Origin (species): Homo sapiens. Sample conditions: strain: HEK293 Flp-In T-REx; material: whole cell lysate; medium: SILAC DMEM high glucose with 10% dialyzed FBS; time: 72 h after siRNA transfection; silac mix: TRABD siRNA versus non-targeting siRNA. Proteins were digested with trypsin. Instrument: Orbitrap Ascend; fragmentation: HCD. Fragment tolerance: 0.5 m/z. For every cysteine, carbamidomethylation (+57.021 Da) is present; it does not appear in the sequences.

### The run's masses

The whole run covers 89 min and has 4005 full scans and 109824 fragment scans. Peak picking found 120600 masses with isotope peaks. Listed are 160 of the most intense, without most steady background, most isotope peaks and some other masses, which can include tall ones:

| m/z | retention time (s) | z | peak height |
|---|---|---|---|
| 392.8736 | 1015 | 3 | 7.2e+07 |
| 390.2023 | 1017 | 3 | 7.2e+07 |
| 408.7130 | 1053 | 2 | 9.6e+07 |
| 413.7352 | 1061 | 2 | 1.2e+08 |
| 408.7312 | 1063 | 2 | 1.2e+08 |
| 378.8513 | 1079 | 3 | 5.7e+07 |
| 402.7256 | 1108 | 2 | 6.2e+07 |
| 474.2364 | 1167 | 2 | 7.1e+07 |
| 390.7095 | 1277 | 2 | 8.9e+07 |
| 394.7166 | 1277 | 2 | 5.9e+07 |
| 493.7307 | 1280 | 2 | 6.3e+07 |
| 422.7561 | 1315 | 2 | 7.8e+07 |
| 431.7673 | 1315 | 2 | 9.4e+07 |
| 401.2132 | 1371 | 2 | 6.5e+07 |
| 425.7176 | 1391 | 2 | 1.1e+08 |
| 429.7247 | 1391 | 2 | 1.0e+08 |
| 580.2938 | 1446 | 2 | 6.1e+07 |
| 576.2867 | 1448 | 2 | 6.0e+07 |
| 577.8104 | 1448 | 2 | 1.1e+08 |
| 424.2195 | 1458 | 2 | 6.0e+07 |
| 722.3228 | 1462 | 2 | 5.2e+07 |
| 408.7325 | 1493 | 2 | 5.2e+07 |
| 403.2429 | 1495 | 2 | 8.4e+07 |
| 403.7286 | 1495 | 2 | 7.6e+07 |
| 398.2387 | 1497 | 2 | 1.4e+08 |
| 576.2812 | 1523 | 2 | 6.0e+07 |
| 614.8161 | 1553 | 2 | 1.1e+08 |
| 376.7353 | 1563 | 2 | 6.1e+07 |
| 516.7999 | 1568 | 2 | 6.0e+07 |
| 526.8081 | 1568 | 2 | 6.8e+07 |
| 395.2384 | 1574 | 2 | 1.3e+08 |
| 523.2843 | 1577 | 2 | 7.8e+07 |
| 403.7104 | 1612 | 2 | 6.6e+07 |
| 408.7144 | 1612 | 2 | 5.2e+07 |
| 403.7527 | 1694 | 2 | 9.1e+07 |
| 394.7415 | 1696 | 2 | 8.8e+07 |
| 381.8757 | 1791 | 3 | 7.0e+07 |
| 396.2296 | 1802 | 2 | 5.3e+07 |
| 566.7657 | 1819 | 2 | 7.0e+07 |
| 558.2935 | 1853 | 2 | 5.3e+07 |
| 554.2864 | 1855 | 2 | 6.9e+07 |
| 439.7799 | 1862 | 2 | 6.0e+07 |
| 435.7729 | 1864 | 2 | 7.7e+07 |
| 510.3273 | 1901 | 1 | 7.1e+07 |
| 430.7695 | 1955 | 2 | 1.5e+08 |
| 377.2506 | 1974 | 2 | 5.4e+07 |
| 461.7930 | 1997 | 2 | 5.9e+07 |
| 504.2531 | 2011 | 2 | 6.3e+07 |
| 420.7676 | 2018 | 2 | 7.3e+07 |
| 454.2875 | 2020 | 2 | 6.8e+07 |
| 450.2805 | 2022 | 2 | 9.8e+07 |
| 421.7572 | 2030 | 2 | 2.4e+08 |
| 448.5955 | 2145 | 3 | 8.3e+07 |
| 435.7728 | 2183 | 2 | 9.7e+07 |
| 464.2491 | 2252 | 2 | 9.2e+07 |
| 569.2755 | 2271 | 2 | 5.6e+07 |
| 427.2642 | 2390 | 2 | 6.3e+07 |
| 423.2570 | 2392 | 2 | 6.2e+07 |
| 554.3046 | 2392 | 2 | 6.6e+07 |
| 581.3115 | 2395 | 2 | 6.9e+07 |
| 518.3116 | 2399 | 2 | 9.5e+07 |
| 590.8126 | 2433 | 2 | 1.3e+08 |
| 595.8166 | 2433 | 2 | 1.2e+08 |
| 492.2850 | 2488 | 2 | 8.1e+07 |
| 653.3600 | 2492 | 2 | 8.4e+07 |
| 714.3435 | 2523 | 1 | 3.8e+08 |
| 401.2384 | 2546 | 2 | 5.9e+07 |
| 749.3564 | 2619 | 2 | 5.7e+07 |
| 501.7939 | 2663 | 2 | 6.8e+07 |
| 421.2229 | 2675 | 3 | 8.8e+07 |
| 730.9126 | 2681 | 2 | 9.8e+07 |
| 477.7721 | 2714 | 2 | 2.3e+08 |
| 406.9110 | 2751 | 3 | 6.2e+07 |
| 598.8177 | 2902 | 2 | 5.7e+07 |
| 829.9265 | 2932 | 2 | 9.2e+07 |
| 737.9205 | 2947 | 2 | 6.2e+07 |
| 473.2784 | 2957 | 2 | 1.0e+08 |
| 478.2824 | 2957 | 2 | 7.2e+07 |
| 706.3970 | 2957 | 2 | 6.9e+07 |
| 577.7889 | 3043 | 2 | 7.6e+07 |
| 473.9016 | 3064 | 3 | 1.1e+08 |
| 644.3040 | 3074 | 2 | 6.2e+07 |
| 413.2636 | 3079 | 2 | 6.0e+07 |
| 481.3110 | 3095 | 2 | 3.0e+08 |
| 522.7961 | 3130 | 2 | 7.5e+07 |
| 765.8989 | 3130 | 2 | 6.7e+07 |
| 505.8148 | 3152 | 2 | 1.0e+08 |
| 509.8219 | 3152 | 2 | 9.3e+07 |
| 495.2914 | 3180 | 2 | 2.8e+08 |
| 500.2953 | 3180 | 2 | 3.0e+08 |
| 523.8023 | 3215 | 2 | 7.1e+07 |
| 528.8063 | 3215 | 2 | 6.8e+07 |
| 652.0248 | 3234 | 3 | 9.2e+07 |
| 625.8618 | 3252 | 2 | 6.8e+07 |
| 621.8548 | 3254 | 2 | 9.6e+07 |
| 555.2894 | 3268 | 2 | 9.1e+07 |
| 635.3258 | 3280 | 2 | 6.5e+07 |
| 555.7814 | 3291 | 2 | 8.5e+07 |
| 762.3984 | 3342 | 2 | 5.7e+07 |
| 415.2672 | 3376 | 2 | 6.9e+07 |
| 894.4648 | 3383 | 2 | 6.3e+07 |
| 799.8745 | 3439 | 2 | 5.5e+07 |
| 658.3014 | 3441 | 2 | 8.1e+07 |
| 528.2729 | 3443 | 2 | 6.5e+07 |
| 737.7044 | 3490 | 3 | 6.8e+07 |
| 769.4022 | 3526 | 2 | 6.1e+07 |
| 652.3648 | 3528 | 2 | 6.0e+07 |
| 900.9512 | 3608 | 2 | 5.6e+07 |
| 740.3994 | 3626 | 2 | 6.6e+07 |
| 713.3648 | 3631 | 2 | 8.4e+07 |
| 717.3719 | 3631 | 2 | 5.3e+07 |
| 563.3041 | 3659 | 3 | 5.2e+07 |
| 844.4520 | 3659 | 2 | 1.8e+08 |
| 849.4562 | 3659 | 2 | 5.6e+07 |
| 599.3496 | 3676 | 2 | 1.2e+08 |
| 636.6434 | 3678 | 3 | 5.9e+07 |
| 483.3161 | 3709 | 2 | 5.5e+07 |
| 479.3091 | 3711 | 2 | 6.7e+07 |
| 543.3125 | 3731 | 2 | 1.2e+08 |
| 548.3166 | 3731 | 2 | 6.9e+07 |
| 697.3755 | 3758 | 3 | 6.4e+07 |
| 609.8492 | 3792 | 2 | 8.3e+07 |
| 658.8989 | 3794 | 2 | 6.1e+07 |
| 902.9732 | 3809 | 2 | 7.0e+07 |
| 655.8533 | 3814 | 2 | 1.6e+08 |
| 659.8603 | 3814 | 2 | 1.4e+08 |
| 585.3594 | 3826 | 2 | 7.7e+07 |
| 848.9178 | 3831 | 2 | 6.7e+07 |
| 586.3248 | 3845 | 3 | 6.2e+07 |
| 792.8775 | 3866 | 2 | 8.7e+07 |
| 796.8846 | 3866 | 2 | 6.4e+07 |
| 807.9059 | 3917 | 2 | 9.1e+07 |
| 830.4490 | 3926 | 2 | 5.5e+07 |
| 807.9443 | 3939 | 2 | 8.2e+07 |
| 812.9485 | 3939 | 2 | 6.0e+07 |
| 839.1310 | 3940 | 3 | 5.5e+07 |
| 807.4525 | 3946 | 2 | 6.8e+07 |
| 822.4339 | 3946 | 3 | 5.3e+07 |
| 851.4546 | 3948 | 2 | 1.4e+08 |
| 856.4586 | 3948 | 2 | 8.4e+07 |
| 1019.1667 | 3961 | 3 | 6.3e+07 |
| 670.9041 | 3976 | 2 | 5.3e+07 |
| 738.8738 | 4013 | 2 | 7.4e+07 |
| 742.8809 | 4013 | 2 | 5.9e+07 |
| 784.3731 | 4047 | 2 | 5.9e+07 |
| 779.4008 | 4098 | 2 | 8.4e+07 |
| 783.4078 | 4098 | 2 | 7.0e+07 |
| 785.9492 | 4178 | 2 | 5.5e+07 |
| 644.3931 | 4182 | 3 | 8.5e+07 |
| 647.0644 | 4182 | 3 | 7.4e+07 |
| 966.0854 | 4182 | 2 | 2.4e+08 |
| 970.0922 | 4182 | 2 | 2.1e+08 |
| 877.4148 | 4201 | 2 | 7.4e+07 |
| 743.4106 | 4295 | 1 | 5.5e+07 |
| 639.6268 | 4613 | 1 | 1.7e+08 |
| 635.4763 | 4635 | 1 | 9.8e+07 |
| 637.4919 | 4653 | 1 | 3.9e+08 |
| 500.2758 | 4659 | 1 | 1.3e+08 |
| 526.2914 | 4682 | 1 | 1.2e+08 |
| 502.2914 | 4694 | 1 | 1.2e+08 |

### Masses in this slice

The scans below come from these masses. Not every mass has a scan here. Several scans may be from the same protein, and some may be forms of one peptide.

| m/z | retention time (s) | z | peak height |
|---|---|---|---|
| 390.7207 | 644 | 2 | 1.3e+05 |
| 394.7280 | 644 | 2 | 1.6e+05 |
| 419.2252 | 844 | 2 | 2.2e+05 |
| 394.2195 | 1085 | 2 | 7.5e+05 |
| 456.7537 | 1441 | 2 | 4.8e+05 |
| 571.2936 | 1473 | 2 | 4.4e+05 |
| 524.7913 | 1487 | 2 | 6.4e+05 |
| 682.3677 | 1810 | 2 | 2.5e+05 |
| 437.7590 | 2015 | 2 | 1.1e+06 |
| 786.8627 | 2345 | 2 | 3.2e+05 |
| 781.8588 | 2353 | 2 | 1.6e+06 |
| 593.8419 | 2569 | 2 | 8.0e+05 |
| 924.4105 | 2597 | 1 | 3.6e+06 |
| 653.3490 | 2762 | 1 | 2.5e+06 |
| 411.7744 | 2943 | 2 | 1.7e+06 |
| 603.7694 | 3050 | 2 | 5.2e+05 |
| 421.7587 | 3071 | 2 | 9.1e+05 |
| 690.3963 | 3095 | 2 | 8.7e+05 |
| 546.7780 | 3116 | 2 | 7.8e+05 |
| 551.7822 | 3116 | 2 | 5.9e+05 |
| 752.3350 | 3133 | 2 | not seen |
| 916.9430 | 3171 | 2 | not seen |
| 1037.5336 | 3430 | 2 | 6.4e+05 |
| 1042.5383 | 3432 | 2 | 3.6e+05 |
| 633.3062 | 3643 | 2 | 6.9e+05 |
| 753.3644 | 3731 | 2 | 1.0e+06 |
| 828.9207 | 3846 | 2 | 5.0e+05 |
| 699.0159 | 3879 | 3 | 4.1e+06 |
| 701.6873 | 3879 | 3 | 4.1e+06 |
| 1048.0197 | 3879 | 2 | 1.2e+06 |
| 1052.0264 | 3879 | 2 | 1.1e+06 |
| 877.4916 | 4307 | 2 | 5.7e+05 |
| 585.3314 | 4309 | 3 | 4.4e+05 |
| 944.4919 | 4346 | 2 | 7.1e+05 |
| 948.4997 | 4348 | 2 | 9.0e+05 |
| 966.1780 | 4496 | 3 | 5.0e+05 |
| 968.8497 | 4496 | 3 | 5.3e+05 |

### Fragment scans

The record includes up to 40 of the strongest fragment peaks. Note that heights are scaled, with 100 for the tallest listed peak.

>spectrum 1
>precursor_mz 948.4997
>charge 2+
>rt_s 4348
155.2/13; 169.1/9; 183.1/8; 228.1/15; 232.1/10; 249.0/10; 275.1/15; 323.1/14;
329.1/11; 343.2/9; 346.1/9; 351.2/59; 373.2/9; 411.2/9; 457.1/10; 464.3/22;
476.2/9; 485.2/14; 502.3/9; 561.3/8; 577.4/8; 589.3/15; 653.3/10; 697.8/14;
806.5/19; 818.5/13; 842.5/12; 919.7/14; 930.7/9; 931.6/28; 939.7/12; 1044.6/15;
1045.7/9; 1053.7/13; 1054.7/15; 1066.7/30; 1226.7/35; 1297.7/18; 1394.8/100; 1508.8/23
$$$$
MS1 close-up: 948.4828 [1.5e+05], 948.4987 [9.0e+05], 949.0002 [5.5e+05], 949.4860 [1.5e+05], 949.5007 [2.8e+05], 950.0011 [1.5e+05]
Peak identities: y1 = 155.2, y3 = 351.2, y4 = 464.3, y5 = 577.4, y7 = 806.5, y8 = 919.7, y9 = 1066.7, y10 = 1226.7, y11 = 1297.7, y12 = 1394.8, y12(2+) = 697.8, y13 = 1508.8, b3 = 228.1, b5 = 502.3, b5-NH3 = 485.2, b7-NH3 = 653.3, prec-H2O(2+) = 939.7
Proposed peptide: GVACNPACFITQLLPVK[+8.0142] 0.99
From: Alpha-galactosidase A (GLA, P06280)

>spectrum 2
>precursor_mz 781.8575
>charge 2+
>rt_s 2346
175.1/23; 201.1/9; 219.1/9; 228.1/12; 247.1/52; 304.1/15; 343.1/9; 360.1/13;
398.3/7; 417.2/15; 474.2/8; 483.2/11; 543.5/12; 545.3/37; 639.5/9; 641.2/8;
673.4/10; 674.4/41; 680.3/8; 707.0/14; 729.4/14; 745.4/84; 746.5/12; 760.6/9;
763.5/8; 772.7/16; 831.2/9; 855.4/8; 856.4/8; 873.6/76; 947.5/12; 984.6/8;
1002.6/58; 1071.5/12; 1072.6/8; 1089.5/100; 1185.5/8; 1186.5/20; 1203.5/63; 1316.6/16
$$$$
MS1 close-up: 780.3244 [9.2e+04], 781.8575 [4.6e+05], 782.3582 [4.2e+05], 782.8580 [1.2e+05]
Peak identities: y1 = 175.1, y2 = 304.1, y3 = 417.2, y4 = 545.3, y5 = 674.4, y6 = 745.4, y7 = 873.6, y8 = 1002.6, y9 = 1089.5, y10 = 1203.5, y11 = 1316.6, b2 = 247.1, b3 = 360.1, b4 = 474.2, y7-H2O = 855.4, y8-H2O = 984.6, y9-H2O = 1071.5, y10-H2O = 1185.5, y10-NH3 = 1186.5, b3-NH3 = 343.1, a2 = 219.1, prec-H2O(2+) = 772.7, y6 isotope = 746.5, y9-H2O isotope = 1072.6
Proposed peptide: MDLNSEQAEQLER 0.99
From: Protein FAM98B (FAM98B, Q52LJ0)

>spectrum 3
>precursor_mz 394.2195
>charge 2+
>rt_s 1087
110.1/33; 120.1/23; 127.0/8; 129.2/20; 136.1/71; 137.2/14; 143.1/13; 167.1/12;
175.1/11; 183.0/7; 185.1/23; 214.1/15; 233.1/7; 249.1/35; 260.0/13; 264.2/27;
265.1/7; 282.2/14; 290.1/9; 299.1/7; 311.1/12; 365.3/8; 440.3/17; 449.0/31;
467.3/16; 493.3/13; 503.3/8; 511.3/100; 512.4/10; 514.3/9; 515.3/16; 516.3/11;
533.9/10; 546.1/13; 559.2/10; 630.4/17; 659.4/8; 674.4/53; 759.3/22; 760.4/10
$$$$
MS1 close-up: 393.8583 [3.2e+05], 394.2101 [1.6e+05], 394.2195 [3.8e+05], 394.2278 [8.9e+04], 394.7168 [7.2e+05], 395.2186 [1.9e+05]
Peak identities: y1 = 185.1, y2 = 282.2, y4 = 440.3, y5 = 511.3, y6 = 674.4, y1-H2O = 167.1, y2-H2O = 264.2, y3-H2O = 365.3, y5-H2O = 493.3, a2 = 249.1, imm(Y) = 136.1, y5 isotope = 512.4
Proposed peptide: IYAGTPR[+10.0083] 0.99
From: Nuclear pore complex protein Nup155 (NUP155, O75694)

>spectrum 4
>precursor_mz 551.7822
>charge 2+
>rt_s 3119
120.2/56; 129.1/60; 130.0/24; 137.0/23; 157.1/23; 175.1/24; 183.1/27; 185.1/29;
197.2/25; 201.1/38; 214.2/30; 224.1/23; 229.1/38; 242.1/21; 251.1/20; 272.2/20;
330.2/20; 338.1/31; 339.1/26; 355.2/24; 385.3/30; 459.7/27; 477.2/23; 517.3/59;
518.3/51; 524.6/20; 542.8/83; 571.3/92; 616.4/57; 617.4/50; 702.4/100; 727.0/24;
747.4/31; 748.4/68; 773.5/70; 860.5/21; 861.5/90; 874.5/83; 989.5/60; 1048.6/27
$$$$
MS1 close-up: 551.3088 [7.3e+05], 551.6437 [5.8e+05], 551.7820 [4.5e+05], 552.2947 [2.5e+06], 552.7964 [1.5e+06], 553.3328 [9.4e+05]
Peak identities: y1 = 185.1, y2 = 272.2, y3 = 385.3, y4 = 571.3, y5 = 702.4, y6 = 773.5, y7 = 874.5, y8 = 989.5, b2 = 229.1, b3 = 330.2, a2 = 201.1, prec-H2O(2+) = 542.8
Proposed peptide: LDTAMWLSR[+10.0083] 0.99
From: Transmembrane protein 33 (TMEM33, P57088)

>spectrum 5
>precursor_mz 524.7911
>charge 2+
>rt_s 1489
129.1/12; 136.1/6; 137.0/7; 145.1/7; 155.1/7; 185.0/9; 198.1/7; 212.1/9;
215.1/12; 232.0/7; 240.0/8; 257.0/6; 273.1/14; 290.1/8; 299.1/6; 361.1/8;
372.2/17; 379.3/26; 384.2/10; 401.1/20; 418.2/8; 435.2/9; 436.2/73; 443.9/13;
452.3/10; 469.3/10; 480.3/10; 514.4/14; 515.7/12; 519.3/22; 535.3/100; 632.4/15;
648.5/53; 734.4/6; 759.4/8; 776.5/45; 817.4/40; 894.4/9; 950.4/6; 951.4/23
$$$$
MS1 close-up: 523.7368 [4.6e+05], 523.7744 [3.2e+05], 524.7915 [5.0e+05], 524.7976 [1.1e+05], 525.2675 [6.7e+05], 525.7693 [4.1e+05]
Peak identities: y1 = 185.0, y3 = 379.3, y4 = 436.2, y5 = 535.3, y6 = 648.5, y7 = 776.5, b2 = 145.1, b3 = 273.1, b4 = 401.1, b5 = 514.4, y3-H2O = 361.1, y4-H2O = 418.2, y7-NH3 = 759.4, b4-NH3 = 384.2, prec-H2O(2+) = 515.7
Proposed peptide: SGQQIVGPPR[+10.0083] 0.99
From: NSFL1 cofactor p47 (NSFL1C, Q9UNZ2)

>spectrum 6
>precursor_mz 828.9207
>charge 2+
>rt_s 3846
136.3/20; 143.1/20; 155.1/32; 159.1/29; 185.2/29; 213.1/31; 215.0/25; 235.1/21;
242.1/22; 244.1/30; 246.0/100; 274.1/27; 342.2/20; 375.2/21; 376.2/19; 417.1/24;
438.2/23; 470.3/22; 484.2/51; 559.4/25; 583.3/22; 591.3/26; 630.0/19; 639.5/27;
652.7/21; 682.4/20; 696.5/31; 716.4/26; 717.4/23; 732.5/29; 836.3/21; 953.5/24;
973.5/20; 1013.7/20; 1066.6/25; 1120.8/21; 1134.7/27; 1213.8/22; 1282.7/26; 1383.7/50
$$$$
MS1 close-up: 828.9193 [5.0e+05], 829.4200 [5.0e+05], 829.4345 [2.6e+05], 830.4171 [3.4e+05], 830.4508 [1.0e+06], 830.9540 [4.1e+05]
Peak identities: y1 = 155.1, y2 = 242.1, y4 = 484.2, y5 = 583.3, y6 = 696.5, y8 = 953.5, y9 = 1066.6, y11 = 1282.7, y12 = 1383.7, b2 = 274.1, b3 = 375.2, b5 = 591.3, a2 = 246.0
Proposed peptide: CITDTLQELVNQSK[+8.0142] 0.99
From: Nuclear pore complex protein Nup155 (NUP155, O75694)

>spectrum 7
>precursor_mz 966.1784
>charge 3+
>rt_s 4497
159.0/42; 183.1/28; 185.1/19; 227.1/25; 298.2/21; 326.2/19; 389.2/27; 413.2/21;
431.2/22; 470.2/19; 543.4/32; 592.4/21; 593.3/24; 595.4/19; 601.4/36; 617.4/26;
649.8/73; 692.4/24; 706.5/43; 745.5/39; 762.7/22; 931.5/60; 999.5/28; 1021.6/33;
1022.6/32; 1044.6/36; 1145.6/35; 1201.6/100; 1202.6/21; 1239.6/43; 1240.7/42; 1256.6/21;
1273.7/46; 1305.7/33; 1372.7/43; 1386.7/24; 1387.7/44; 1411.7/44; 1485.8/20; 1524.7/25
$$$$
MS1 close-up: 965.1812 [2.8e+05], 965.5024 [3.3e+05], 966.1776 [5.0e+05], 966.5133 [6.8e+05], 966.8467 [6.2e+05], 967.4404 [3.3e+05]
Peak identities: y3 = 389.2, y5 = 617.4, y6 = 745.5, y7 = 931.5, y8 = 1044.6, y9 = 1145.6, y10 = 1273.7, y11 = 1372.7, y12 = 1485.8, b2 = 185.1, b3 = 298.2, b9 = 999.5, b11 = 1201.6, b11(2+) = 601.4, b12(2+) = 649.8, b13 = 1411.7, b13(2+) = 706.5, b14 = 1524.7, b14(2+) = 762.7, y10-NH3 = 1256.6, b11-H2O(2+) = 592.4, imm(W) = 159.0, b11 isotope = 1202.6
Proposed peptide: LAIIHCAGYSDPILVQTLWQDIIEK 0.99
From: Nuclear pore complex protein Nup155 (NUP155, O75694)

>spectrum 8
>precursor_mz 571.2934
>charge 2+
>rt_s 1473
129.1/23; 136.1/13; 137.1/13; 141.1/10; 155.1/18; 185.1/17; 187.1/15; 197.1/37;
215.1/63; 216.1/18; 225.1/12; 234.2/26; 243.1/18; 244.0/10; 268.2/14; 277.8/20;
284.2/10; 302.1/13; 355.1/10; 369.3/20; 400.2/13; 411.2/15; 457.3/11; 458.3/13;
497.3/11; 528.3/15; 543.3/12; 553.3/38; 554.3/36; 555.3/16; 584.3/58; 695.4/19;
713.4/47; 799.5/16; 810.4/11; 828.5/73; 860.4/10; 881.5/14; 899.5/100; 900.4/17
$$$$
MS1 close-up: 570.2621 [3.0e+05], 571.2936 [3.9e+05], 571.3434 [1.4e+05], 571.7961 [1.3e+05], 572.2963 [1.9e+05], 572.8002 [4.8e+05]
Peak identities: y1 = 155.1, y2 = 268.2, y3 = 369.3, y4 = 497.3, y5 = 584.3, y6 = 713.4, y7 = 828.5, y8 = 899.5, b2 = 243.1, y7-H2O = 810.4, y8-H2O = 881.5, b2-H2O = 225.1, b4-H2O = 411.2, a2 = 215.1, y8 isotope = 900.4
Proposed peptide: ELADESQTLK[+8.0142] 0.99
From: NSFL1 cofactor p47 (NSFL1C, Q9UNZ2)

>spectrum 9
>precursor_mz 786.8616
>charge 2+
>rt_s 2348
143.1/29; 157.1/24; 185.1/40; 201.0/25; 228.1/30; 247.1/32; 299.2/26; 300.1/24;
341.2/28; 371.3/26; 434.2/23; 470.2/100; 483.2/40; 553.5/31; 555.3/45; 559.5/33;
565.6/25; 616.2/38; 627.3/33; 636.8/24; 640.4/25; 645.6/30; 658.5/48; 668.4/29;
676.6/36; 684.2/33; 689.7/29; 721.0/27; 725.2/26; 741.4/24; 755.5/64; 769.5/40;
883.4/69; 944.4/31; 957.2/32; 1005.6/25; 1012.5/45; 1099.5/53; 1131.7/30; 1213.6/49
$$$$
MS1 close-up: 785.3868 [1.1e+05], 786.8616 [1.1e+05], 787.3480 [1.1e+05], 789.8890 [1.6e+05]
Compared with scan 2, this peptide measures about 10.01 Da heavier. Shared peaks include that scan's b2. Shifted by that mass: that scan's y1 to 185.1, y4 to 555.3, y5 to 684.2, y6 to 755.5, y7 to 883.4.
Peak identities: y1 = 185.1, y4 = 555.3, y5 = 684.2, y6 = 755.5, y7 = 883.4, y8 = 1012.5, y9 = 1099.5, y10 = 1213.6, b2 = 247.1
Proposed peptide: MDLNSEQAEQLER[+10.0083] 0.99
From: Protein FAM98B (FAM98B, Q52LJ0)

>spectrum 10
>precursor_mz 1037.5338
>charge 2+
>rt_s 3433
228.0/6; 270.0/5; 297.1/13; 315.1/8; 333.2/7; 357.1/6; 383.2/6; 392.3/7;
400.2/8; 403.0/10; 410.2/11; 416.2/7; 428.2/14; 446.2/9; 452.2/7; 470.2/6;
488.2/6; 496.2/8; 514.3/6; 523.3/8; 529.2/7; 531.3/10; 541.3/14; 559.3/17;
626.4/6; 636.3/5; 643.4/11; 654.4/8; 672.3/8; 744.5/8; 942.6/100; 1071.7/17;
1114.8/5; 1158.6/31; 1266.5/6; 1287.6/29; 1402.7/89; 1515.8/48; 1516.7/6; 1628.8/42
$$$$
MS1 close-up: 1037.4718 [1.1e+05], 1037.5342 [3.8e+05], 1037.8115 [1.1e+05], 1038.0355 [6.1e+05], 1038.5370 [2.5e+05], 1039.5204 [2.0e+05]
Peak identities: y3 = 416.2, y4 = 529.2, y5 = 643.4, y6 = 744.5, y8 = 942.6, y9 = 1071.7, y10 = 1158.6, y11 = 1287.6, y12 = 1402.7, y13 = 1515.8, y14 = 1628.8, b4 = 333.2, b5 = 446.2, b6 = 559.3, b7 = 672.3, y5-NH3 = 626.4, b3-H2O = 228.0, b4-H2O = 315.1, b5-H2O = 428.2, b6-H2O = 541.3, b7-H2O = 654.4, a6 = 531.3, y13 isotope = 1516.7
Proposed peptide: ASSSILIDESEPTTNIQIR 0.99
From: NSFL1 cofactor p47 (NSFL1C, Q9UNZ2)

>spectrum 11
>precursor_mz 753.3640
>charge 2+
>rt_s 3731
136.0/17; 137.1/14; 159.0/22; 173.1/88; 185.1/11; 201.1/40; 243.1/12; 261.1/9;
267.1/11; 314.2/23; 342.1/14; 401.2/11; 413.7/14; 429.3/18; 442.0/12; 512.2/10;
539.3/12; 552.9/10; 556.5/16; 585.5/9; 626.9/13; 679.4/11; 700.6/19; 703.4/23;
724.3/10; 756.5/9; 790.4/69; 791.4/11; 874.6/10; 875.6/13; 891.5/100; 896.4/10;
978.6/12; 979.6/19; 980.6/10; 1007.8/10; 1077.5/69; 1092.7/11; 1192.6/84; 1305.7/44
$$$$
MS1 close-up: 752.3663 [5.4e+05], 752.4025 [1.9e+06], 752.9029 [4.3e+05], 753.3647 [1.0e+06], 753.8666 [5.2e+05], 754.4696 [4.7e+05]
Peak identities: y1 = 185.1, y4 = 556.5, y5 = 703.4, y6 = 790.4, y7 = 891.5, y8 = 1077.5, y9 = 1192.6, y10 = 1305.7, b2 = 201.1, b4 = 429.3, a2 = 173.1, a4 = 401.2, y2 or b3 = 314.2, y4-NH3 or y8(2+) = 539.3, imm(W) = 159.0, y6 isotope = 791.4
Proposed peptide: SILDWTSFNQER[+10.0083] 0.99
From: Alpha-galactosidase A (GLA, P06280)

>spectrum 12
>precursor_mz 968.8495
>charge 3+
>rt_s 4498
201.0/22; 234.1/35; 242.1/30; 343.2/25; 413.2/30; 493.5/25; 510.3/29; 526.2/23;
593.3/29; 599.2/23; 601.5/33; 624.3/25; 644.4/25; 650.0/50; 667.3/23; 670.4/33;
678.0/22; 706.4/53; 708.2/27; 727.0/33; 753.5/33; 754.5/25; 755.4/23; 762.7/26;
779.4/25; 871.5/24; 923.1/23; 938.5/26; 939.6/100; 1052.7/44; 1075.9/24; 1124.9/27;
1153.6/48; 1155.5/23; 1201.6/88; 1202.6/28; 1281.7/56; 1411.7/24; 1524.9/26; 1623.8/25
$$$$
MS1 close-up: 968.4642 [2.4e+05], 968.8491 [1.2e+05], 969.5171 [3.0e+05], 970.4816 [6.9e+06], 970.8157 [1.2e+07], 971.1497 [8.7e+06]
Compared with scan 7, the neutral mass is about 8.01 Da heavier. The peaks in common include that scan's b11, b11(2+), b12(2+), b13, b13(2+) and b14. Shifted by that mass: that scan's y6 to 753.5, y7 to 939.6, y8 to 1052.7, y9 to 1153.6, y10 to 1281.7.
Peak identities: y4 = 510.3, y6 = 753.5, y7 = 939.6, y8 = 1052.7, y9 = 1153.6, y10 = 1281.7, b7 = 779.4, b11 = 1201.6, b11(2+) = 601.5, b12(2+) = 650.0, b13 = 1411.7, b13(2+) = 706.4, b14 = 1524.9, b15 = 1623.8, b11 isotope = 1202.6
Proposed peptide: LAIIHCAGYSDPILVQTLWQDIIEK[+8.0142] 0.99
From: Nuclear pore complex protein Nup155 (NUP155, O75694)

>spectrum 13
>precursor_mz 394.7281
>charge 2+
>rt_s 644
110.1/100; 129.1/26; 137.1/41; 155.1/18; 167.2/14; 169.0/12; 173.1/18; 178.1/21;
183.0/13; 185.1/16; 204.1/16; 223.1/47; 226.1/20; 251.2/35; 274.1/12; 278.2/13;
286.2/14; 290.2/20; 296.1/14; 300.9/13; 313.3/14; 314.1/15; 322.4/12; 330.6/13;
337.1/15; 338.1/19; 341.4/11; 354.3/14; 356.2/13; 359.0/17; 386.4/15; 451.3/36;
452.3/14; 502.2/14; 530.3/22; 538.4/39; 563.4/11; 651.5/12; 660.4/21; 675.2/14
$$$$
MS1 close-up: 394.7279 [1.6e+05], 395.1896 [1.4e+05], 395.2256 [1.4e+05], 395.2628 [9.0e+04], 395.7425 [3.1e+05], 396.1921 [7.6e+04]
Peak identities: y1 = 155.1, y3 = 354.3, y4 = 451.3, y5 = 538.4, y6 = 651.5, b2 = 251.2, b3 = 338.1, b5 = 563.4, y1-H2O = 137.1, a2 = 223.1, y2 or y4(2+) = 226.1, y4 isotope = 452.3
Proposed peptide: HISPQAK[+8.0142] 0.99
From: Alpha-galactosidase A (GLA, P06280)

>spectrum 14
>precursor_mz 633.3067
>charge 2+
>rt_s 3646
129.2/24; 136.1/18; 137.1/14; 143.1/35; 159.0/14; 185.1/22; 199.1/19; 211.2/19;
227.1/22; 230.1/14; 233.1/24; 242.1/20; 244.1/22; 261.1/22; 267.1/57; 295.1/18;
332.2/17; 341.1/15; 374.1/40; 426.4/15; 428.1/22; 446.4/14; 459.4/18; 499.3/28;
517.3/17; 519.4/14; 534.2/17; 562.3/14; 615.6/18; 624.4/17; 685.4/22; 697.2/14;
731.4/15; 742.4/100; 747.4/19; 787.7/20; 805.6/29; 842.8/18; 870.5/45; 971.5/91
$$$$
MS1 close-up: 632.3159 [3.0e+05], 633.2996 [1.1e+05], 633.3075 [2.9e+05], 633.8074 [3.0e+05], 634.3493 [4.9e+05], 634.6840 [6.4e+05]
Peak identities: y1 = 185.1, y3 = 428.1, y4 = 499.3, y5 = 685.4, y6 = 742.4, y7 = 870.5, y8 = 971.5, b2 = 295.1, a2 = 267.1, prec-H2O(2+) = 624.4, imm(W) = 159.0
Proposed peptide: FFTQGWAGWR[+10.0083] 0.99
From: A-kinase anchor protein 12 (AKAP12, Q02952)

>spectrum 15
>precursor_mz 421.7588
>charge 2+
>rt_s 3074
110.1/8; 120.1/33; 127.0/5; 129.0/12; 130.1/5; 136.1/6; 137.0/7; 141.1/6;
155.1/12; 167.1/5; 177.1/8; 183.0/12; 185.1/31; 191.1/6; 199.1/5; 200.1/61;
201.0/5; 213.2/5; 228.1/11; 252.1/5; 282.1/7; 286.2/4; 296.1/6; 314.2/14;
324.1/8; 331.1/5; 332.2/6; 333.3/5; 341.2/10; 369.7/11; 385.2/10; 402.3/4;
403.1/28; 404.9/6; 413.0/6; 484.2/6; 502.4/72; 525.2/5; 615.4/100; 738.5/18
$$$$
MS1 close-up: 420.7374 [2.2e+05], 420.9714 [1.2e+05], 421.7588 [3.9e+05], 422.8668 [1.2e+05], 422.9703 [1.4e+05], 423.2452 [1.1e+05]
Peak identities: y1 = 185.1, y2 = 332.2, y3 = 403.1, y4 = 502.4, y5 = 615.4, b2 = 228.1, b3 = 341.2, y1-H2O = 167.1, y2-H2O = 314.2, y3-H2O = 385.2, b3-NH3 = 324.1, a2 = 200.1, imm(F) = 120.1
Proposed peptide: NLLVAFR[+10.0083] 0.99
From: MMS19 nucleotide excision repair protein homolog (MMS19, Q96T76)

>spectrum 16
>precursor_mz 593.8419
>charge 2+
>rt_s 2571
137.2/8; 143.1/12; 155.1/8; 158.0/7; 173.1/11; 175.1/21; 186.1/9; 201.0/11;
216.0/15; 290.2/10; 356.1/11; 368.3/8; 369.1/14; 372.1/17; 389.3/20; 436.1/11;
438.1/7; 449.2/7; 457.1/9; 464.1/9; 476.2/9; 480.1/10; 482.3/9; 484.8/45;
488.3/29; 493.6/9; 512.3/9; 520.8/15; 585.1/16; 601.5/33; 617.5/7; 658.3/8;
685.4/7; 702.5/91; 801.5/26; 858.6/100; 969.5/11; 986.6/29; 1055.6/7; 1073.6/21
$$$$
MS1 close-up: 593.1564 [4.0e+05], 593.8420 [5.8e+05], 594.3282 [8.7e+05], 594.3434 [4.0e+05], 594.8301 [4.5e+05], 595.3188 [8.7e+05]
Peak identities: y1 = 175.1, y2 = 290.2, y3 = 389.3, y4 = 488.3, y5 = 601.5, y6 = 702.5, y7 = 801.5, y8 = 858.6, y9 = 986.6, y10 = 1073.6, y1-NH3 = 158.0, y6-NH3 = 685.4, y9-NH3 = 969.5, y9-H2O(2+) = 484.8, y10-H2O = 1055.6, b4-H2O = 368.3, b4-NH3 = 369.1, a2 = 173.1, prec-H2O(2+) = 585.1
Proposed peptide: LSQGVTLVVDR 0.99
From: Thymidylate kinase (DTYMK, P23919)

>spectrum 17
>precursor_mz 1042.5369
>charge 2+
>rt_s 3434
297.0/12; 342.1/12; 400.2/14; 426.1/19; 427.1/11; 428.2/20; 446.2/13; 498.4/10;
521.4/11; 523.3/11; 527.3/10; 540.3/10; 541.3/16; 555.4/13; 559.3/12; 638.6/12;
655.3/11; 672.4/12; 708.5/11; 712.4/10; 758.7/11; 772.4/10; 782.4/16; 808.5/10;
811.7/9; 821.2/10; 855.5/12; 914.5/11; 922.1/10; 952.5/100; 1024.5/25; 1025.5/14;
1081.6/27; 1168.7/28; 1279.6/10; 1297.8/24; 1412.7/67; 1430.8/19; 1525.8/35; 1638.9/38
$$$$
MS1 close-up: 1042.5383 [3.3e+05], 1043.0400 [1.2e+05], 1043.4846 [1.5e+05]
Against scan 10, the neutral mass is about 10.01 Da heavier. Shared peaks include that scan's b5, b6 and b7. Moved by the same mass: scan 10's y8 to 952.5, y9 to 1081.6, y10 to 1168.7, y11 to 1297.8, y12 to 1412.7.
Peak identities: y7 = 855.5, y8 = 952.5, y9 = 1081.6, y10 = 1168.7, y11 = 1297.8, y12 = 1412.7, y13 = 1525.8, y14 = 1638.9, b5 = 446.2, b6 = 559.3, b7 = 672.4, y4-H2O = 521.4, b5-H2O = 428.2, b6-H2O = 541.3
Proposed peptide: ASSSILIDESEPTTNIQIR[+10.0083] 0.99
From: NSFL1 cofactor p47 (NSFL1C, Q9UNZ2)

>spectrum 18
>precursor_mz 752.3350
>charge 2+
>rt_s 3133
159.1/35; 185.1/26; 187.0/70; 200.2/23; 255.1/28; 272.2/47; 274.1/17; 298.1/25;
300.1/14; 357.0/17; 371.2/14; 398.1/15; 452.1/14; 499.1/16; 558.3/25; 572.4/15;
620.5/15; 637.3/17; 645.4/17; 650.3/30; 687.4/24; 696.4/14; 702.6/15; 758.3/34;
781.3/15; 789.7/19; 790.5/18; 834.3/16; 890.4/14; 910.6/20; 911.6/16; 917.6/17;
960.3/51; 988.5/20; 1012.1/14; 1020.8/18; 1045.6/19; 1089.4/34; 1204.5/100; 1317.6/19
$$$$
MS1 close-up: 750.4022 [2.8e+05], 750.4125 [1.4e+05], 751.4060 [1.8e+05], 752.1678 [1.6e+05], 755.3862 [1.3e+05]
Peak identities: y1 = 185.1, y2 = 298.1, y4 = 558.3, y5 = 687.4, y6 = 758.3, y8 = 960.3, y9 = 1089.4, y10 = 1204.5, y11 = 1317.6, b2 = 300.1, y11-H2O(2+) = 650.3, b3-NH3 = 398.1, a2 = 272.2
Proposed peptide: WLDESDAEMELR[+10.0083] 0.99
From: Very-long-chain (3R)-3-hydroxyacyl-CoA dehydratase 3 (HACD3, Q9P035)

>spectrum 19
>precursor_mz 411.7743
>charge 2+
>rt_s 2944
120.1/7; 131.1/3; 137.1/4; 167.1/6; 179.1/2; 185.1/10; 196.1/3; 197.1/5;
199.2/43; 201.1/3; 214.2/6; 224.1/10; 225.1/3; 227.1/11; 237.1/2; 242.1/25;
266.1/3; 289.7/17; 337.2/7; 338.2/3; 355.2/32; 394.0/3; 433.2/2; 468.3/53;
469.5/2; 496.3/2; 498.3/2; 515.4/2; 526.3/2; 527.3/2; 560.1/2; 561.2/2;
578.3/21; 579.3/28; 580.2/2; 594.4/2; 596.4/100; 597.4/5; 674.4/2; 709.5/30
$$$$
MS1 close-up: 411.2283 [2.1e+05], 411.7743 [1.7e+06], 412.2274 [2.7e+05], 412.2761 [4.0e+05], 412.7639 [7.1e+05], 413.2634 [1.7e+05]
Peak identities: y1 = 185.1, y2 = 242.1, y4 = 468.3, y5 = 596.4, y6 = 709.5, b2 = 227.1, y1-H2O = 167.1, y2-H2O = 224.1, y5-H2O = 578.3, y5-NH3 = 579.3, a2 = 199.2, y3 or b3 = 355.2, y5-NH3 isotope = 580.2, y5 isotope = 597.4
Proposed peptide: LIQLLGR[+10.0083] 0.75 / LLQLLGR[+10.0083] 0.25
Leucine and isoleucine cannot be told apart here.
From: Very-long-chain (3R)-3-hydroxyacyl-CoA dehydratase 3 (HACD3, Q9P035) (or a close relative)

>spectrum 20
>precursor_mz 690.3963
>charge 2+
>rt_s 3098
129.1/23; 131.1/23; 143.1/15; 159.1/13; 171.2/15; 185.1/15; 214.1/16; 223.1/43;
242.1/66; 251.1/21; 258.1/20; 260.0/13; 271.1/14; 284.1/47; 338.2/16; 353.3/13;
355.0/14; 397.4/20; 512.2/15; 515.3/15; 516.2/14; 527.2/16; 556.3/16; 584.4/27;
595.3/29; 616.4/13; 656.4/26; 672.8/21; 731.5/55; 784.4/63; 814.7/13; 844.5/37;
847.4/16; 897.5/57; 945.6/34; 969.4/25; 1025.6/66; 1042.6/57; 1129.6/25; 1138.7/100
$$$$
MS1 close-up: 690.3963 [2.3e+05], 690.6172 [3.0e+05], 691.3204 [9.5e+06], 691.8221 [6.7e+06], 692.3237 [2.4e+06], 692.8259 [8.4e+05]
Peak identities: y1 = 185.1, y4 = 527.2, y5 = 656.4, y6 = 784.4, y7 = 897.5, y8 = 1025.6, y9 = 1138.7, b2 = 242.1, b3-NH3 = 338.2, a2 = 214.1
Proposed peptide: IQLQIQETLQR[+10.0083] 0.99
From: Nuclear pore complex protein Nup155 (NUP155, O75694)

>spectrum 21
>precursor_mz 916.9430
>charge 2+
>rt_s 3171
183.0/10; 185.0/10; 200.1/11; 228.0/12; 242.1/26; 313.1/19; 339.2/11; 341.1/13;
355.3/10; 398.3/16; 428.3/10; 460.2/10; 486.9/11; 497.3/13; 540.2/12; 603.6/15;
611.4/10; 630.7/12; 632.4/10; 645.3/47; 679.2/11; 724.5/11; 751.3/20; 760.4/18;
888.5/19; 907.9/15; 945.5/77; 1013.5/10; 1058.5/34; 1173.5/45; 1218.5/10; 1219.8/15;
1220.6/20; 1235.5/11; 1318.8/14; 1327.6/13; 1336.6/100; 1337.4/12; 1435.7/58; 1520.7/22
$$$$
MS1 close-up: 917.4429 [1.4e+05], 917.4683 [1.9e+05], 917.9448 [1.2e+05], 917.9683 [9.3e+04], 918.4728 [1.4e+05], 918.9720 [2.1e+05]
Peak identities: y1 = 185.0, y4 = 460.2, y6 = 645.3, y7 = 760.4, y9 = 945.5, y10 = 1058.5, y11 = 1173.5, y12 = 1336.6, y13 = 1435.7, b4 = 398.3, b5 = 497.3, a3 = 242.1, a6 = 632.4, b8 or y8 = 888.5, prec-H2O(2+) = 907.9
Proposed peptide: GVIQVYDLGQDGQGMSR[+10.0083] 0.99
From: Nuclear pore complex protein Nup155 (NUP155, O75694)

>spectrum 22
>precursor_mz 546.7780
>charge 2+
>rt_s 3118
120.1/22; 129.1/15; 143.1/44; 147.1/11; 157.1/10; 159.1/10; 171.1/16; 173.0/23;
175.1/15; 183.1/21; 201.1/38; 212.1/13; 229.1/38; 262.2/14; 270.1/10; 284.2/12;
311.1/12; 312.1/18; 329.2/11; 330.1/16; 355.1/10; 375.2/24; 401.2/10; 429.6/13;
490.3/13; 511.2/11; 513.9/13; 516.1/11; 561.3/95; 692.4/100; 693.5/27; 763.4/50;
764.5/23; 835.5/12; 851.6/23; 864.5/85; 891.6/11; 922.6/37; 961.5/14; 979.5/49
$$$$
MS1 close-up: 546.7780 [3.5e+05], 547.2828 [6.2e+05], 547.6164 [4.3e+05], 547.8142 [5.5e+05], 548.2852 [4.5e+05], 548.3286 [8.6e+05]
Relative to scan 4, the neutral mass is about 10.01 Da lighter. The peaks in common include scan 4's b2 and b3. Moved by the same mass: scan 4's y1 to 175.1, y2 to 262.2, y3 to 375.2, y4 to 561.3, y5 to 692.4.
Peak identities: y1 = 175.1, y2 = 262.2, y3 = 375.2, y4 = 561.3, y5 = 692.4, y6 = 763.4, y7 = 864.5, y8 = 979.5, y8(2+) = 490.3, b2 = 229.1, b3 = 330.1, b4 = 401.2, y1-H2O = 157.1, a2 = 201.1, imm(W) = 159.1, y5 isotope = 693.5, y6 isotope = 764.5
Proposed peptide: LDTAMWLSR 0.99
From: Transmembrane protein 33 (TMEM33, P57088)

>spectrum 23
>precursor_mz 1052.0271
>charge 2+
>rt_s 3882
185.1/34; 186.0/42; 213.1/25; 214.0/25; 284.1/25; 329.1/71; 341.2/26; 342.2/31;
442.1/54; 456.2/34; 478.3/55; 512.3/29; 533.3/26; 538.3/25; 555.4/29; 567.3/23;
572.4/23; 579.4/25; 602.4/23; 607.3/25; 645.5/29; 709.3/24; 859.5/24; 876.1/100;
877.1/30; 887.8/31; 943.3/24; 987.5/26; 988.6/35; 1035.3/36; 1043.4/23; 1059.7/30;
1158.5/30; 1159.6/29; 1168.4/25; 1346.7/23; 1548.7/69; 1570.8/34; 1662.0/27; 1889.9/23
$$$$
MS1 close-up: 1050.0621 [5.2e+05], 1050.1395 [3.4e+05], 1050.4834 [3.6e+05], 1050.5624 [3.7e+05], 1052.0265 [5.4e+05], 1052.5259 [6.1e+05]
Peak identities: y4 = 478.3, y5 = 607.3, y7 = 859.5, y8 = 988.6, y11 = 1346.7, y13 = 1548.7, y14 = 1662.0, y15(2+) = 887.8, y16 = 1889.9, b2 = 214.0, b3 = 329.1, b4 = 442.1, b5 = 555.4, b9 = 987.5, b5-NH3 = 538.3, a2 = 186.0
Proposed peptide: NVDLLSDMVQEHDEPILK[+8.0142] 0.99
From: Nucleosome assembly protein 1-like 1 (NAP1L1, P55209)

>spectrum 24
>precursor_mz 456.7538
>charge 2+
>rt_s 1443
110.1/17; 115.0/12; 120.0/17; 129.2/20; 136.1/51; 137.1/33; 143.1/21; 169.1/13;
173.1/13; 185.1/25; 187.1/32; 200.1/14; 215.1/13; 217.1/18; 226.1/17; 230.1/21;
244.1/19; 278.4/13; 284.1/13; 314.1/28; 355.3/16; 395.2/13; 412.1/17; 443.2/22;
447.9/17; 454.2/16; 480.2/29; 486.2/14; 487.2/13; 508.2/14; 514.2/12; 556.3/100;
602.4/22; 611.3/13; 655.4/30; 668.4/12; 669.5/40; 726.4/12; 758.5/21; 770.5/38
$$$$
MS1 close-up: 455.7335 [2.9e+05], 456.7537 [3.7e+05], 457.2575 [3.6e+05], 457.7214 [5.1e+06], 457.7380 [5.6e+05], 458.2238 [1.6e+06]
Peak identities: y1 = 185.1, y2 = 314.1, y3 = 443.2, y4 = 556.3, y5 = 669.5, y6 = 770.5, b2 = 143.1, b3 = 244.1, b3-H2O = 226.1, a2 = 115.0, prec-H2O(2+) = 447.9
Proposed peptide: AATIIEER[+10.0083] 0.99
From: A-kinase anchor protein 12 (AKAP12, Q02952)

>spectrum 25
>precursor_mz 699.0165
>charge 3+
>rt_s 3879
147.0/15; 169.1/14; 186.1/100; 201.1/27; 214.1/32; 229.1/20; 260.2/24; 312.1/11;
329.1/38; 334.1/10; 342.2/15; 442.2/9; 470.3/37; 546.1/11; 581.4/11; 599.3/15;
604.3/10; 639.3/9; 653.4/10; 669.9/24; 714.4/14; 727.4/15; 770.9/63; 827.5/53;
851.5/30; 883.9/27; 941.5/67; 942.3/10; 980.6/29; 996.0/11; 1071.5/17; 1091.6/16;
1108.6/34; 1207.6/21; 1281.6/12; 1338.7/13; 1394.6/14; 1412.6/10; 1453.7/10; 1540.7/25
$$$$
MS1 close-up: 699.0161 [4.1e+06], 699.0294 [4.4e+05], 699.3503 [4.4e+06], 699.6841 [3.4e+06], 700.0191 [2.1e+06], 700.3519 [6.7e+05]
Relative to scan 23, this peptide measures about 8.01 Da lighter. Shared peaks include scan 23's b2, b3 and b4. Moved by the same mass: that scan's y4 to 470.3, y5 to 599.3, y7 to 851.5, y8 to 980.6, y11 to 1338.7.
Peak identities: y1 = 147.0, y2 = 260.2, y4 = 470.3, y5 = 599.3, y6 = 714.4, y7 = 851.5, y8 = 980.6, y9 = 1108.6, y10 = 1207.6, y10(2+) = 604.3, y11 = 1338.7, y11(2+) = 669.9, y12 = 1453.7, y12(2+) = 727.4, y13 = 1540.7, y13(2+) = 770.9, y14(2+) = 827.5, y15(2+) = 883.9, y16(2+) = 941.5, b2 = 214.1, b3 = 329.1, b4 = 442.2, y5-H2O = 581.4, y9-NH3 = 1091.6, b3-NH3 = 312.1, a2 = 186.1
Proposed peptide: NVDLLSDMVQEHDEPILK 0.99
From: Nucleosome assembly protein 1-like 1 (NAP1L1, P55209)

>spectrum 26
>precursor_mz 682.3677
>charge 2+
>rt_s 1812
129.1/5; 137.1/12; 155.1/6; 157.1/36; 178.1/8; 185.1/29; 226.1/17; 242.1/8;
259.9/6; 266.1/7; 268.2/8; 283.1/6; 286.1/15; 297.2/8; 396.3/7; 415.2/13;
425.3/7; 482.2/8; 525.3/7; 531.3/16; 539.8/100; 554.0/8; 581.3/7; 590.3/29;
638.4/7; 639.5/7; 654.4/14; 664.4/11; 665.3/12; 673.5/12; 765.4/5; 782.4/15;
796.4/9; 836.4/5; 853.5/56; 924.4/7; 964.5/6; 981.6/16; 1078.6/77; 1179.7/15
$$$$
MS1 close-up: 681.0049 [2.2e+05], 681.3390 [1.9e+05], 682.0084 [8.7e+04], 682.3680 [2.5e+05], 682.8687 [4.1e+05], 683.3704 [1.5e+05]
Peak identities: y1 = 155.1, y2 = 283.1, y3 = 396.3, y4 = 525.3, y5 = 654.4, y6 = 782.4, y7 = 853.5, y8 = 981.6, y9 = 1078.6, y9(2+) = 539.8, y10 = 1179.7, y10(2+) = 590.3, b2 = 185.1, b3 = 286.1, y1-H2O = 137.1, y2-NH3 = 266.1, y6-NH3 = 765.4, y7-NH3 = 836.4, y8-NH3 = 964.5, y10-H2O(2+) = 581.3, b3-H2O = 268.2, a2 = 157.1, prec-H2O(2+) = 673.5
Proposed peptide: AITPQAQEELQK[+8.0142] 0.99
From: A-kinase anchor protein 12 (AKAP12, Q02952)

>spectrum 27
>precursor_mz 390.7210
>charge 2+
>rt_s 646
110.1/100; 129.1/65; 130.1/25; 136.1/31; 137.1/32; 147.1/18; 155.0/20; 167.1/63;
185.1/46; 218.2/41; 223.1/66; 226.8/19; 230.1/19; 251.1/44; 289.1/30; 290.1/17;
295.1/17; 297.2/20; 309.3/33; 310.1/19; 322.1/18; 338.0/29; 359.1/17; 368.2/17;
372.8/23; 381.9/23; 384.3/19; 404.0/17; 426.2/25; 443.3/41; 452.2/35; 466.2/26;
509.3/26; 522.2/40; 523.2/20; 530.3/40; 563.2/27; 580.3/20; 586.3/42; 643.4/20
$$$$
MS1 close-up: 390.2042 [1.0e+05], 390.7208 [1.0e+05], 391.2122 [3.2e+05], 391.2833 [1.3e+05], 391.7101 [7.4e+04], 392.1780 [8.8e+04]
Relative to scan 13, this peptide measures about 8.01 Da lighter. Recurring here: scan 13's b2, b3 and b5. Shifted by that mass: scan 13's y1 to 147.1, y4 to 443.3, y5 to 530.3, y6 to 643.4.
Peak identities: y1 = 147.1, y2 = 218.2, y4 = 443.3, y5 = 530.3, y6 = 643.4, y6(2+) = 322.1, b2 = 251.1, b3 = 338.0, b5 = 563.2, y1-H2O = 129.1, y4-NH3 = 426.2, a2 = 223.1, prec-H2O(2+) = 381.9
Proposed peptide: HISPQAK 0.95
From: Alpha-galactosidase A (GLA, P06280)

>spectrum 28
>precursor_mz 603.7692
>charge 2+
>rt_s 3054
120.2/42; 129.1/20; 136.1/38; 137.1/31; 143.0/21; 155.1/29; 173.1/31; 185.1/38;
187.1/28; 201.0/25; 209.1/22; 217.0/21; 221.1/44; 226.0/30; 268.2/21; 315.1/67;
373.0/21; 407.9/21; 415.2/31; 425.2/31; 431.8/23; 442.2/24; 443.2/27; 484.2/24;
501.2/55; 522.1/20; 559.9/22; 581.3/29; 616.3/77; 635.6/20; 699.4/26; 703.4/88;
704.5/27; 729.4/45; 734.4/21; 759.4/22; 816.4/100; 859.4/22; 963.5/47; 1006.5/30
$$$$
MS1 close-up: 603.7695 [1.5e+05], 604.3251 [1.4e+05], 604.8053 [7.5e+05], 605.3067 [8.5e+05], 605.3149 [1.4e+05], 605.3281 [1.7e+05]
Peak identities: y1 = 155.1, y2 = 315.1, y3 = 501.2, y4 = 616.3, y5 = 729.4, y6 = 816.4, y7 = 963.5, y3-NH3 = 484.2, b2-H2O = 226.0, imm(F) = 120.2
Proposed peptide: ENFSLDWCK[+8.0142] 0.99
From: Thymidylate kinase (DTYMK, P23919)

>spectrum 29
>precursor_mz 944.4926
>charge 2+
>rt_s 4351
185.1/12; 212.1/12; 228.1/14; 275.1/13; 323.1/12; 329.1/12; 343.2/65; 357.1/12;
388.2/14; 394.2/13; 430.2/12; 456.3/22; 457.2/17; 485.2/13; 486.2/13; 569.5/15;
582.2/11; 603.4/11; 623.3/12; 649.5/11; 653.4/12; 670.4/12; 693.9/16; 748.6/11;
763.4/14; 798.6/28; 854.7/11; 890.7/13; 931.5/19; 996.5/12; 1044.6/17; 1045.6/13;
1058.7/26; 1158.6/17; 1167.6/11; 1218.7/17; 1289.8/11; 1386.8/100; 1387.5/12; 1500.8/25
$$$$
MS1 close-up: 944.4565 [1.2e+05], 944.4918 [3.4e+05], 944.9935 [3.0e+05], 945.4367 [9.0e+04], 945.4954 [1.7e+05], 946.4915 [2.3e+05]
Against scan 1, the neutral mass is about 8.01 Da lighter. The peaks in common include that scan's b3. Shifted by that mass: scan 1's y3 to 343.2, y4 to 456.3, y5 to 569.5, y7 to 798.6, y9 to 1058.7.
Peak identities: y3 = 343.2, y4 = 456.3, y5 = 569.5, y7 = 798.6, y9 = 1058.7, y10 = 1218.7, y11 = 1289.8, y12 = 1386.8, y12(2+) = 693.9, y13 = 1500.8, b3 = 228.1, b4 = 388.2, b7 = 670.4, b5-NH3 = 485.2, b6-NH3 = 582.2, b7-NH3 = 653.4
Proposed peptide: GVACNPACFITQLLPVK 0.99
From: Alpha-galactosidase A (GLA, P06280)

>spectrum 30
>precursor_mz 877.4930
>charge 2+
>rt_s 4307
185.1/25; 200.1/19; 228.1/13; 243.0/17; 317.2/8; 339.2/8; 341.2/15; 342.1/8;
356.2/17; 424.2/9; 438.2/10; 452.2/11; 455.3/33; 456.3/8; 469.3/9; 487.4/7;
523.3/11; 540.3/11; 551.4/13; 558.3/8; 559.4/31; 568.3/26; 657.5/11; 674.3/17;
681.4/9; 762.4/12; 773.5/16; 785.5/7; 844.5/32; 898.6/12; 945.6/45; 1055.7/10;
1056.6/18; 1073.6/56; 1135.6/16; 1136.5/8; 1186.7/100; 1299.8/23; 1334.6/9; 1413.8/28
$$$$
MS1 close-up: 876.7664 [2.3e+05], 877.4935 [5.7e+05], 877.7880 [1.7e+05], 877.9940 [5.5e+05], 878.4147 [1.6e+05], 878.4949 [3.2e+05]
Peak identities: y1 = 185.1, y4 = 559.4, y5 = 674.3, y6 = 773.5, y7 = 844.5, y8 = 945.6, y9 = 1073.6, y10 = 1186.7, y11 = 1299.8, y12 = 1413.8, b3 = 341.2, b4 = 455.3, b5 = 568.3, b6 = 681.4, y9-NH3 = 1056.6, y13-H2O(2+) = 762.4, b4-NH3 = 438.2, b5-NH3 = 551.4, a5 = 540.3, b4 isotope = 456.3
Proposed peptide: LVQNIIQTAVDQFVR[+10.0083] 0.99
From: A-kinase anchor protein 12 (AKAP12, Q02952)

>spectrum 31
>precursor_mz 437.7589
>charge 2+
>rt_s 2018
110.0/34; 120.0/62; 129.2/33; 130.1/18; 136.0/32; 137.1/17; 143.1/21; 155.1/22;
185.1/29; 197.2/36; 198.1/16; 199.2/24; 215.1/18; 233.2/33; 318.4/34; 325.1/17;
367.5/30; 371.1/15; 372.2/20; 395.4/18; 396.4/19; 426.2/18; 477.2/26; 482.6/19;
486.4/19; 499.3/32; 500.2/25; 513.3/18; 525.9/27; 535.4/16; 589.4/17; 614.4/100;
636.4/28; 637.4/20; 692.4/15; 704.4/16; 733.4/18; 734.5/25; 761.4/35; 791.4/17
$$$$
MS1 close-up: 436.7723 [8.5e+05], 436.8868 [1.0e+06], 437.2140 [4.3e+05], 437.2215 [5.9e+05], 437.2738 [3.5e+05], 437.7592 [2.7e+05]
Peak identities: y1 = 155.1, y3 = 325.1, y4 = 426.2, y5 = 513.3, y6 = 614.4, y7 = 761.4, b6-H2O = 589.4, a2 = 233.2, imm(F) = 120.0
Proposed peptide: LFTSTGLK[+8.0142] 0.99
From: A-kinase anchor protein 12 (AKAP12, Q02952)

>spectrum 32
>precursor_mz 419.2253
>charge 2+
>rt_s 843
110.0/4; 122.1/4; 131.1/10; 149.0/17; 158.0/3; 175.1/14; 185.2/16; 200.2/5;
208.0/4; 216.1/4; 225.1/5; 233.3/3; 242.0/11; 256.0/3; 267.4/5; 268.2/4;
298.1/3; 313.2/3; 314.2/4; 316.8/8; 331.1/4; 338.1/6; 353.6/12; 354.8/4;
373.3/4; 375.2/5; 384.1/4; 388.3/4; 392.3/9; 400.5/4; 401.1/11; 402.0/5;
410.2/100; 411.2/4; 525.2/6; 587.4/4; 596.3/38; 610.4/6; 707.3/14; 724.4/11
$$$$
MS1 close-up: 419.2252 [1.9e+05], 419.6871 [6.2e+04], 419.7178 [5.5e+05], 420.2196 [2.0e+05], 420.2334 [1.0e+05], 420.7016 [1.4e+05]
Peak identities: y1 = 185.2, y5 = 596.3, y6 = 724.4, b2 = 242.0, y3-H2O = 392.3, y6-NH3 = 707.3, y6-H2O(2+) = 353.6, b2-NH3 = 225.1
Proposed peptide: LQADPQR[+10.0083] 0.99
From: Alpha-galactosidase A (GLA, P06280)

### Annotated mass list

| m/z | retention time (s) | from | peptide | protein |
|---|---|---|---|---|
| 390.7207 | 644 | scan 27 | HISPQAK | GLA |
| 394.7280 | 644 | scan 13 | HISPQAK[+8.0142] | GLA |
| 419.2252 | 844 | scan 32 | LQADPQR[+10.0083] | GLA |
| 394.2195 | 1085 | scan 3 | IYAGTPR[+10.0083] | NUP155 |
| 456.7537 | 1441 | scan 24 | AATIIEER[+10.0083] | AKAP12 |
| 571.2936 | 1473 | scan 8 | ELADESQTLK[+8.0142] | NSFL1C |
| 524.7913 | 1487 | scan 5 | SGQQIVGPPR[+10.0083] | NSFL1C |
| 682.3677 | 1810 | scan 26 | AITPQAQEELQK[+8.0142] | AKAP12 |
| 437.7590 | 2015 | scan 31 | LFTSTGLK[+8.0142] | AKAP12 |
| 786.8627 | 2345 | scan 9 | MDLNSEQAEQLER[+10.0083] | FAM98B |
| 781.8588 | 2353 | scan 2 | MDLNSEQAEQLER | FAM98B |
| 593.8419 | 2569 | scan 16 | LSQGVTLVVDR | DTYMK |
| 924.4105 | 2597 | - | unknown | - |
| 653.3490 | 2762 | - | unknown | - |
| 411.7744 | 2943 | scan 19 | LIQLLGR[+10.0083] (I or L uncertain) | HACD3 (or a close relative) |
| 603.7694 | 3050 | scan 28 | ENFSLDWCK[+8.0142] | DTYMK |
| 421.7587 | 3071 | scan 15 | NLLVAFR[+10.0083] | MMS19 |
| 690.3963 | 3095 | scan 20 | IQLQIQETLQR[+10.0083] | NUP155 |
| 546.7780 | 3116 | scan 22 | LDTAMWLSR | TMEM33 |
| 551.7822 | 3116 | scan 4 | LDTAMWLSR[+10.0083] | TMEM33 |
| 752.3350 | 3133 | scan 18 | WLDESDAEMELR[+10.0083] | HACD3 |
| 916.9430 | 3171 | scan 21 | GVIQVYDLGQDGQGMSR[+10.0083] | NUP155 |
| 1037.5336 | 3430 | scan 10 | ASSSILIDESEPTTNIQIR | NSFL1C |
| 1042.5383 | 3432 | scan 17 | ASSSILIDESEPTTNIQIR[+10.0083] | NSFL1C |
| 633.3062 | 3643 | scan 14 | FFTQGWAGWR[+10.0083] | AKAP12 |
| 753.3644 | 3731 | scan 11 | SILDWTSFNQER[+10.0083] | GLA |
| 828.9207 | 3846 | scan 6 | CITDTLQELVNQSK[+8.0142] | NUP155 |
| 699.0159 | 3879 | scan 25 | NVDLLSDMVQEHDEPILK | NAP1L1 |
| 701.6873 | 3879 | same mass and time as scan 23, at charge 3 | NVDLLSDMVQEHDEPILK[+8.0142] | NAP1L1 |
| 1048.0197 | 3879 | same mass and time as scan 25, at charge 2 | NVDLLSDMVQEHDEPILK | NAP1L1 |
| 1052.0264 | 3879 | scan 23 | NVDLLSDMVQEHDEPILK[+8.0142] | NAP1L1 |
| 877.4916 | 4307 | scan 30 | LVQNIIQTAVDQFVR[+10.0083] | AKAP12 |
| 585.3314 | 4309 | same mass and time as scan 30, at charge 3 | LVQNIIQTAVDQFVR[+10.0083] | AKAP12 |
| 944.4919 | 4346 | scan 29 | GVACNPACFITQLLPVK | GLA |
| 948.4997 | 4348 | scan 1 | GVACNPACFITQLLPVK[+8.0142] | GLA |
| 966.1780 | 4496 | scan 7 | LAIIHCAGYSDPILVQTLWQDIIEK | NUP155 |
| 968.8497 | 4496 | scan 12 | LAIIHCAGYSDPILVQTLWQDIIEK[+8.0142] | NUP155 |

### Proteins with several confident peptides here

- Scans 1, 11, 13, 27, 29 and 32: 4 peptides of Alpha-galactosidase A (GLA, P06280). These scans cover residues 106-112, 241-252, 302-308 and 375-391 of its 429 residues.
- Scans 3, 6, 7, 12, 20 and 21: 5 peptides of Nuclear pore complex protein Nup155 (NUP155, O75694). These scans cover residues 298-314, 974-987, 1153-1163, 1203-1227 and 1254-1260 of its 1391 residues.
- Scans 5, 8, 10 and 17: 3 peptides of NSFL1 cofactor p47 (NSFL1C, Q9UNZ2). These scans cover residues 102-111, 283-301 and 347-356 of its 370 residues.
- Scans 14, 24, 26, 30 and 31: 5 peptides of A-kinase anchor protein 12 (AKAP12, Q02952). These scans cover residues 299-308, 519-526, 902-909, 1549-1563 and 1758-1769 of its 1782 residues.
- Scans 16 and 28: 2 peptides of Thymidylate kinase (DTYMK, P23919). These scans cover residues 87-97 and 110-118 of its 212 residues.
- Scans 18 and 19: 2 peptides of Very-long-chain (3R)-3-hydroxyacyl-CoA dehydratase 3 (HACD3, Q9P035). These scans cover residues 110-121 and 218-224 of its 362 residues. 1 of the peptides could also come from a close relative.